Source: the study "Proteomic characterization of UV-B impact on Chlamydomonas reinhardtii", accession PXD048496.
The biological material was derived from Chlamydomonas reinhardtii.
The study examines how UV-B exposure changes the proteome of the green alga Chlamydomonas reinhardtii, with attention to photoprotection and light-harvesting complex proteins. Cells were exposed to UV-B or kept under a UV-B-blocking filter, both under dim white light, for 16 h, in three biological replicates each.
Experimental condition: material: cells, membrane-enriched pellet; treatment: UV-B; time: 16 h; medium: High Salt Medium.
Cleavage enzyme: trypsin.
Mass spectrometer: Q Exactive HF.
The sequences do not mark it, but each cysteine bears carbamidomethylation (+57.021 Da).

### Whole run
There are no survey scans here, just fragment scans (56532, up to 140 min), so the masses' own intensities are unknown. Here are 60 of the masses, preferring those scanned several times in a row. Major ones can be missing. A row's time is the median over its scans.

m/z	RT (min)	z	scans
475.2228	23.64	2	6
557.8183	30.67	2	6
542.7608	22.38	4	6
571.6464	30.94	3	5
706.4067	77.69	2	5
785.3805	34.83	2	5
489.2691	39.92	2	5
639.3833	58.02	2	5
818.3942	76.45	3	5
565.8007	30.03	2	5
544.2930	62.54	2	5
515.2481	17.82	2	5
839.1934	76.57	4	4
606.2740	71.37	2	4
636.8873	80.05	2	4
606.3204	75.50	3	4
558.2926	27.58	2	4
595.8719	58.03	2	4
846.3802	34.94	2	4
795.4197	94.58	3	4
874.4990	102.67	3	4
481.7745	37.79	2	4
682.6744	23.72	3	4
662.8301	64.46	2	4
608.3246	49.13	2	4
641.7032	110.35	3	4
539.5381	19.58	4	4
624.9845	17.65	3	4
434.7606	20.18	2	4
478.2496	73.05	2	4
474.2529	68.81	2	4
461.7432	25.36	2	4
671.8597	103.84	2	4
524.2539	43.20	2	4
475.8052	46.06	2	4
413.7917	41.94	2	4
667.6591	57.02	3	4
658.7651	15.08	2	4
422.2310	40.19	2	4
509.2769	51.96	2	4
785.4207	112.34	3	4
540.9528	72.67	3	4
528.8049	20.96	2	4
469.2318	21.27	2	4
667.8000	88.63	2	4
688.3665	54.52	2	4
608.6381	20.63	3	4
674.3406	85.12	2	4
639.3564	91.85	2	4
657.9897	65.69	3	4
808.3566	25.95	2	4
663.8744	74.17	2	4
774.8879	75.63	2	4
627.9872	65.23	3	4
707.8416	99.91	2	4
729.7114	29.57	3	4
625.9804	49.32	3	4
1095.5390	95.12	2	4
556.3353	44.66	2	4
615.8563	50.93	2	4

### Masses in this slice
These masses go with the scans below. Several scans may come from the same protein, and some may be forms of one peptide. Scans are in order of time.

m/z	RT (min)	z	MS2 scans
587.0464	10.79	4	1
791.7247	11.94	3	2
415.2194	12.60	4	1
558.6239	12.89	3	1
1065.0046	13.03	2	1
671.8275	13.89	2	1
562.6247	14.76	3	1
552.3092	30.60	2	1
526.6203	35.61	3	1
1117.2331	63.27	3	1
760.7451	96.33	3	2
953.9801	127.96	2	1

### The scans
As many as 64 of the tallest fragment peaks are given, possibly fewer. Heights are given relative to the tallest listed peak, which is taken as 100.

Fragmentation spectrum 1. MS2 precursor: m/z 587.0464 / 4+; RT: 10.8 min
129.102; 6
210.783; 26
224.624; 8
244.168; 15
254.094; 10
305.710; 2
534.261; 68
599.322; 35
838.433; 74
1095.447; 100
Interpretation: AKQAAEPKEEAQPEPEEAPAPK - 60%; something unlisted - 40%
From: Uncharacterized protein (CHLRE_02g081250v5, A0A2K3E0L8), if the peptide is right
Marked peaks: 129.102 = y1-18, 244.168 = y2, 599.322 = b6, 838.433 = y8

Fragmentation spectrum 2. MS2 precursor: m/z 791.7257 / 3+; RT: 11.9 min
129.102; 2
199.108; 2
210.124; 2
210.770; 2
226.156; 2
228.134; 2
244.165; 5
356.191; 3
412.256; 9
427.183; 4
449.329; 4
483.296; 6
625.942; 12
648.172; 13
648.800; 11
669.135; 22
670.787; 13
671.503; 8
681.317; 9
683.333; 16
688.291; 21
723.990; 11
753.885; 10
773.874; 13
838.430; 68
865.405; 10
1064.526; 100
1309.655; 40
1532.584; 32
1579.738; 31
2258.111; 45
Interpretation: [Formyl]-AKQAAEPKEEAQPEPEEAPAPK - 40%; something unlisted - 60%
From: Uncharacterized protein (CHLRE_02g081250v5, A0A2K3E0L8), if the peptide is right
Marked peaks: 129.102 = y1-18, 210.124 = b2-18, 226.156 = y2-18, 228.134 = b2, 244.165 = y2, 356.191 = b3, 412.256 = y4, 427.183 = internal PEEA, 483.296 = y5, 683.333 = internal PKEEAQ, 838.430 = y8, 1064.526 = y10

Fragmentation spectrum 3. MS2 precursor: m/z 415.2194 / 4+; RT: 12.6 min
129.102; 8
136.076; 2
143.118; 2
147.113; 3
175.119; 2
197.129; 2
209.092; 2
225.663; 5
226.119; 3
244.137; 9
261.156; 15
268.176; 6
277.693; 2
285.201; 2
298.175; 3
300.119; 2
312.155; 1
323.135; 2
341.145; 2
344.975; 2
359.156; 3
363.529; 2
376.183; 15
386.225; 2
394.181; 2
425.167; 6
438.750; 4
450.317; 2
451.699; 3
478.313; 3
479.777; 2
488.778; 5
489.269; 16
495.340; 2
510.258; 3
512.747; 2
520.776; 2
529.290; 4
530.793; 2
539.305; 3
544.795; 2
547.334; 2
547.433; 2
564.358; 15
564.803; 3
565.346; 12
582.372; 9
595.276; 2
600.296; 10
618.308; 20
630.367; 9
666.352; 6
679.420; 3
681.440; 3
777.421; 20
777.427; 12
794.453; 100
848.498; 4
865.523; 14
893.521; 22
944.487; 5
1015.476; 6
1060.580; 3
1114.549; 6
Interpretation: KRPLSPDVM[Oxidation]EIDNK - 99%
From: Uncharacterized protein (CHLRE_01g020350v5, A8HPU2)
Marked peaks: 129.102 = y1-18, 147.113 = y1, 261.156 = y2, 268.176 = b2-17, 285.201 = b2, 298.175 = internal PLS, 300.119 = internal SPD, 312.155 = internal PDV, 359.156 = y3-17, 376.183 = y3, 438.750 = b8-17^2, 478.313 = b4-17, 489.269 = y4, 495.340 = b4, 510.258 = internal PLSPD, 520.776 = b9^2, 564.358 = b5-18, 565.346 = b5-17, 582.372 = b5, 600.296 = y5-18, 618.308 = y5, 679.420 = b6, 777.427 = b7-17, 794.453 = b7, 865.523 = a8, 893.521 = b8

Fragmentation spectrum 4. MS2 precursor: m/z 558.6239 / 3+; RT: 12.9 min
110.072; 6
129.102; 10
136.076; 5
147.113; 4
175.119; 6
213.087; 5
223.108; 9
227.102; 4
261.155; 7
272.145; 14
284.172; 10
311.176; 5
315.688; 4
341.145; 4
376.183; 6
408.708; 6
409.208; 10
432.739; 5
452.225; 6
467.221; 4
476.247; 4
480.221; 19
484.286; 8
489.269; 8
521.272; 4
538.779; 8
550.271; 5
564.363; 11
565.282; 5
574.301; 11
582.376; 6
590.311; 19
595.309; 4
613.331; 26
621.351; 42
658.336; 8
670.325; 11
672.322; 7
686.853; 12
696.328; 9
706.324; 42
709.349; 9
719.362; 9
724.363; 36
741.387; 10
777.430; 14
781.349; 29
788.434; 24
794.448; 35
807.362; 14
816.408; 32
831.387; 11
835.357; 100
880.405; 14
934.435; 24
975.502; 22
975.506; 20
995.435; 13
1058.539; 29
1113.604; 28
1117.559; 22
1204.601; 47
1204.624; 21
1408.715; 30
Interpretation: KRPLSPDVM[Dioxidation]EIDNK - 40%; something unlisted - 60%
From: Uncharacterized protein (CHLRE_01g020350v5, A8HPU2), if the peptide is right
Marked peaks: 129.102 = y1-18, 147.113 = y1, 261.155 = y2, 376.183 = y3, 489.269 = y4, 564.363 = b5-18, 582.376 = b5, 777.430 = b7-17, 781.349 = y6, 794.448 = b7, 880.405 = y7, 995.435 = y8

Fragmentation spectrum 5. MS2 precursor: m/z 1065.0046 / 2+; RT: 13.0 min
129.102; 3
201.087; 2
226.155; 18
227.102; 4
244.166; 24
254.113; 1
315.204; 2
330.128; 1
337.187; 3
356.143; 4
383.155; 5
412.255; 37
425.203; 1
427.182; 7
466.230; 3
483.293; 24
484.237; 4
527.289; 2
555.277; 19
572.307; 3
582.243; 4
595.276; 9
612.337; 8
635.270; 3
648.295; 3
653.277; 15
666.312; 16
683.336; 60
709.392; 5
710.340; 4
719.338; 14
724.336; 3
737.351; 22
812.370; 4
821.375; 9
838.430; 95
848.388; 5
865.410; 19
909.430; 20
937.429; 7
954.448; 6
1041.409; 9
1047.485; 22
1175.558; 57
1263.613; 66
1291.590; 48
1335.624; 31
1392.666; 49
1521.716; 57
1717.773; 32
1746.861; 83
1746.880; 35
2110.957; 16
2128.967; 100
Interpretation: [Gln->pyro-Glu]-QAAEPKEEAQPEPEEAPAPK - 99%
From: Uncharacterized protein (CHLRE_02g081250v5, A0A2K3E0L8)
Marked peaks: 129.102 = y1-18, 201.087 = internal AE, 226.155 = y2-18, 227.102 = internal EP, 244.166 = y2, 254.113 = b3, 315.204 = y3, 330.128 = internal EEA, 337.187 = internal APAP, 356.143 = internal EPE, 383.155 = b4, 412.255 = y4, 427.182 = internal PEEA, 483.293 = y5, 555.277 = internal PKEEA, 582.243 = internal PEPEE, 595.276 = internal PEEAPA, 612.337 = y6, 653.277 = internal PEPEEA, 683.336 = internal PKEEAQ, 719.338 = b7-18, 737.351 = b7, 838.430 = y8, 848.388 = b8-18, 865.410 = y16-17^2, 909.430 = a9, 937.429 = b9, 1047.485 = b10-18, 1175.558 = y11-17, 1263.613 = y12, 1291.590 = b12, 1392.666 = y13, 1521.716 = y14, 1717.773 = b16, 1746.861 = y16

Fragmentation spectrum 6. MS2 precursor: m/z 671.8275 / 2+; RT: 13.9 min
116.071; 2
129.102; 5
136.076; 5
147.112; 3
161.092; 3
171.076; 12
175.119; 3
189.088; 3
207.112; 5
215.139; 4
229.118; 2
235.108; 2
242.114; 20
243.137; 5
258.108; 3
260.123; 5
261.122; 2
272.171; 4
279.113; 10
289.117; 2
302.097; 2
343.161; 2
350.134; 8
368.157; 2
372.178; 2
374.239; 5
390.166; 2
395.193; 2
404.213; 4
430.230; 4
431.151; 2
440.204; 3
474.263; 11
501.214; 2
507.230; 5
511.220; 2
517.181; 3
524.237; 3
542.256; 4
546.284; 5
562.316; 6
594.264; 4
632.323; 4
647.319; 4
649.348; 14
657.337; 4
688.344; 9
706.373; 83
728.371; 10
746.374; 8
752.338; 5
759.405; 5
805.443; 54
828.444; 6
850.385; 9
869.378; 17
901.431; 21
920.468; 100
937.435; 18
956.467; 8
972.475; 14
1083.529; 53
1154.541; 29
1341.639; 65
Interpretation: STAYDVGSSTNIK - 99%
From: Adenylyl-sulfate kinase (EZY13, A2PZC4)
Marked peaks: 129.102 = y1-18, 136.076 = imm(Y), 147.112 = y1, 161.092 = a2, 171.076 = b2-18, 189.088 = b2, 207.112 = internal AY-28, 235.108 = internal AY, 242.114 = b3-18, 260.123 = b3, 350.134 = internal AYD, 374.239 = y3, 562.316 = y5, 632.323 = y6-17, 649.348 = y6, 706.373 = y7, 805.443 = y8, 920.468 = y9, 1083.529 = y10

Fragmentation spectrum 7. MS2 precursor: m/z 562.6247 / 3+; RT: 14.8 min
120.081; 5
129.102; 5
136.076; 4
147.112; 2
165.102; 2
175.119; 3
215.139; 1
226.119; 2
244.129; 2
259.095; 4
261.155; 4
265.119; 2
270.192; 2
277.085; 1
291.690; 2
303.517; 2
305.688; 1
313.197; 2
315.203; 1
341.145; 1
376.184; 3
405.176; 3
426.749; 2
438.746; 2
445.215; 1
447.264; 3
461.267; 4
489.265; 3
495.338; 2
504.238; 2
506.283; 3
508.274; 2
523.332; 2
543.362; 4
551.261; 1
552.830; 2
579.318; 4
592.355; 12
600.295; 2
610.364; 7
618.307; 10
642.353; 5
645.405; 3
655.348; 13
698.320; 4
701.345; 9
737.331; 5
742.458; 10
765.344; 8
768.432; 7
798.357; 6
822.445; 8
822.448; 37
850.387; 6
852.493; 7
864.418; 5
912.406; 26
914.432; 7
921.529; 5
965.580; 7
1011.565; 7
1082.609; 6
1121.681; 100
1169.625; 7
Against scan 3, the neutral mass is about 28.00 Da heavier. The peaks in common include that scan's y1, y2, y3, y4 and y5. Shifted by that mass: scan 3's b2 to 313.197, b4 to 523.332, b5 to 610.364, b7 to 822.448, b8 to 921.529.
Interpretation: [Formyl]-KRPLSPDVM[Oxidation]EIDNK - 60%; K[Formyl]RPLSPDVM[Oxidation]EIDNK - 30%
From: Uncharacterized protein (CHLRE_01g020350v5, A8HPU2)
Marked peaks, taking the likeliest candidate: 129.102 = a1, 147.112 = y1, 244.129 = y2-17, 261.155 = y2, 305.688 = b5^2, 313.197 = b2, 376.184 = y3, 461.267 = b8^2, 489.265 = y4, 495.338 = a4, 523.332 = b4, 592.355 = b5-18, 600.295 = y5-18, 610.364 = b5, 618.307 = y5, 701.345 = y6-64, 765.344 = y6, 822.448 = b7, 864.418 = y7, 921.529 = b8

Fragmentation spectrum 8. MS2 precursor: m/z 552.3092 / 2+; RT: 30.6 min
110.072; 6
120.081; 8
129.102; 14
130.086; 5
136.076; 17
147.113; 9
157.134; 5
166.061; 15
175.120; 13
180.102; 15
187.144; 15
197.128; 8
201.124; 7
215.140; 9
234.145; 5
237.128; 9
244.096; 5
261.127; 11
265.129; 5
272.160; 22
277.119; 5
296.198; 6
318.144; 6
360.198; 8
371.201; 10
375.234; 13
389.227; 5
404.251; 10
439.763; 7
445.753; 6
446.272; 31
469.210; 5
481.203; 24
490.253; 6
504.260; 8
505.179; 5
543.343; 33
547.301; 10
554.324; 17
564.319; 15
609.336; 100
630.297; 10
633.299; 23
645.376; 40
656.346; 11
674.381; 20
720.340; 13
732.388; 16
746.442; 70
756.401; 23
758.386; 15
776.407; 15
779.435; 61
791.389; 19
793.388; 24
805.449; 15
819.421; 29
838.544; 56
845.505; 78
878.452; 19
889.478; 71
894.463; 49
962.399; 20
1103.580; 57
Interpretation: TLLEYLHSK - 90%
From: Adenylyl-sulfate kinase (EZY13, A2PZC4)
Marked peaks: 110.072 = imm(H), 129.102 = y1-18, 130.086 = y1-17, 136.076 = imm(Y), 147.113 = y1, 187.144 = a2, 197.128 = b2-18, 215.140 = b2, 234.145 = y2, 371.201 = y3, 758.386 = y6-18, 889.478 = y7

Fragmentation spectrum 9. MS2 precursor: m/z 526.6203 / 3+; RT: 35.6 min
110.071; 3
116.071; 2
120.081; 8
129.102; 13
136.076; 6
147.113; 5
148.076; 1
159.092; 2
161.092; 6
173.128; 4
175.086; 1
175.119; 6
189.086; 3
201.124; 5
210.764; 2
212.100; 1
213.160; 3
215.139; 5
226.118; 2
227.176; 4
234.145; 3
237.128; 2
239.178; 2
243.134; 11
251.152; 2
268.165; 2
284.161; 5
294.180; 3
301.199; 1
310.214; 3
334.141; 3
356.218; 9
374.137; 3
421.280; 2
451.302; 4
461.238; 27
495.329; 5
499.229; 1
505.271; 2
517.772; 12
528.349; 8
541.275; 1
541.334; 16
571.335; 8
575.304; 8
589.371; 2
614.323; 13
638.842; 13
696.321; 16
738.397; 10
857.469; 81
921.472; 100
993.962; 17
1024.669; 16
Interpretation: TSLLELPKVEM[Oxidation]SSK - 99%
From: Uncharacterized protein (CHLRE_01g020350v5, A8HPU2)
Marked peaks: 129.102 = y1-18, 147.113 = y1, 161.092 = y3^2, 189.086 = b2, 234.145 = y2, 284.161 = b3-18, 356.218 = internal LLE, 461.238 = y8^2, 517.772 = y9^2, 638.842 = y11^2, 696.321 = y6, 857.469 = y8-64, 921.472 = y8

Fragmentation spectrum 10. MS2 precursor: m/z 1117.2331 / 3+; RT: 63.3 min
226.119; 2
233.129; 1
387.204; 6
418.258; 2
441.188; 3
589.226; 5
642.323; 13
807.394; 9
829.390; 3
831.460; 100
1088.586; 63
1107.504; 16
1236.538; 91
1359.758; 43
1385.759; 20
Interpretation: AYGTDKVEDGAEPGPYVQIGTLGSIPSTQLASK - 60%; something unlisted - 40%
From: Uncharacterized protein (CHLRE_02g081250v5, A0A2K3E0L8), if the peptide is right
Marked peaks: 418.258 = y4, 642.323 = internal PGPYVQ, 831.460 = y8, 1088.586 = y11, 1107.504 = b11, 1236.538 = b12, 1359.758 = y14

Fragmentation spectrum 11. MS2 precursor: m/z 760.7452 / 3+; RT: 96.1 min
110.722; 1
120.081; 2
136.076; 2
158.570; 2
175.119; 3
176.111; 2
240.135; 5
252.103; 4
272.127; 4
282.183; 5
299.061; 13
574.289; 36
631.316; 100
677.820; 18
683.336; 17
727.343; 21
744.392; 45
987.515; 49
Interpretation: TGVEPQAIGDIVIGSVLGPSSQR - 90%
From: acetyl-CoA C-acyltransferase (CHLRE_17g723650v5, A8J6J6)
Marked peaks: 175.119 = y1, 240.135 = b3-18, 574.289 = y5, 631.316 = y6, 683.336 = b7, 744.392 = y7, 987.515 = y10

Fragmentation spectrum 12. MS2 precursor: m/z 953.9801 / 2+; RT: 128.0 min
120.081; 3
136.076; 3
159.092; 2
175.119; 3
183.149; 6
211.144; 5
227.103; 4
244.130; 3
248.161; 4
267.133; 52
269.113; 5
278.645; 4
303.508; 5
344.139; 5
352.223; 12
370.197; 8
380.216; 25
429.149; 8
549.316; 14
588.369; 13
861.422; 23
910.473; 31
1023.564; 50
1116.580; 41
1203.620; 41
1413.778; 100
Interpretation: not identified

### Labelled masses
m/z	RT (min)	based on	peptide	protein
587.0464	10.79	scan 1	AKQAAEPKEEAQPEPEEAPAPK (uncertain)	Uncharacterized protein (A0A2K3E0L8), if the peptide is right
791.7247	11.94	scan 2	[Formyl]-AKQAAEPKEEAQPEPEEAPAPK (only a guess)	Uncharacterized protein (A0A2K3E0L8), if the peptide is right
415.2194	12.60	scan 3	KRPLSPDVM[Oxidation]EIDNK	Uncharacterized protein (A8HPU2)
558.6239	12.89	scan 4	KRPLSPDVM[Dioxidation]EIDNK (only a guess)	Uncharacterized protein (A8HPU2), if the peptide is right
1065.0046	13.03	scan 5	[Gln->pyro-Glu]-QAAEPKEEAQPEPEEAPAPK	Uncharacterized protein (A0A2K3E0L8)
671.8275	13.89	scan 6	STAYDVGSSTNIK	EZY13
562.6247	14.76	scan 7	[Formyl]-KRPLSPDVM[Oxidation]EIDNK (site uncertain)	Uncharacterized protein (A8HPU2)
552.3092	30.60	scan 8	TLLEYLHSK	EZY13
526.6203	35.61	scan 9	TSLLELPKVEM[Oxidation]SSK	Uncharacterized protein (A8HPU2)
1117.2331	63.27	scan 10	AYGTDKVEDGAEPGPYVQIGTLGSIPSTQLASK (uncertain)	Uncharacterized protein (A0A2K3E0L8), if the peptide is right
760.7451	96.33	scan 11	TGVEPQAIGDIVIGSVLGPSSQR	acetyl-CoA C-acyltransferase (A8J6J6)
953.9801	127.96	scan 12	not assigned	-

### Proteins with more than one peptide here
- Scans 3, 7 and 9: 2 peptides of Uncharacterized protein (CHLRE_01g020350v5, A8HPU2). These scans cover residues 72-85 and 174-187 of its 203 residues. Scan 4 may belong here too.
- Scans 6 and 8: 2 peptides of Adenylyl-sulfate kinase (EZY13, A2PZC4). These scans cover residues 31-43 and 228-236 of its 247 residues.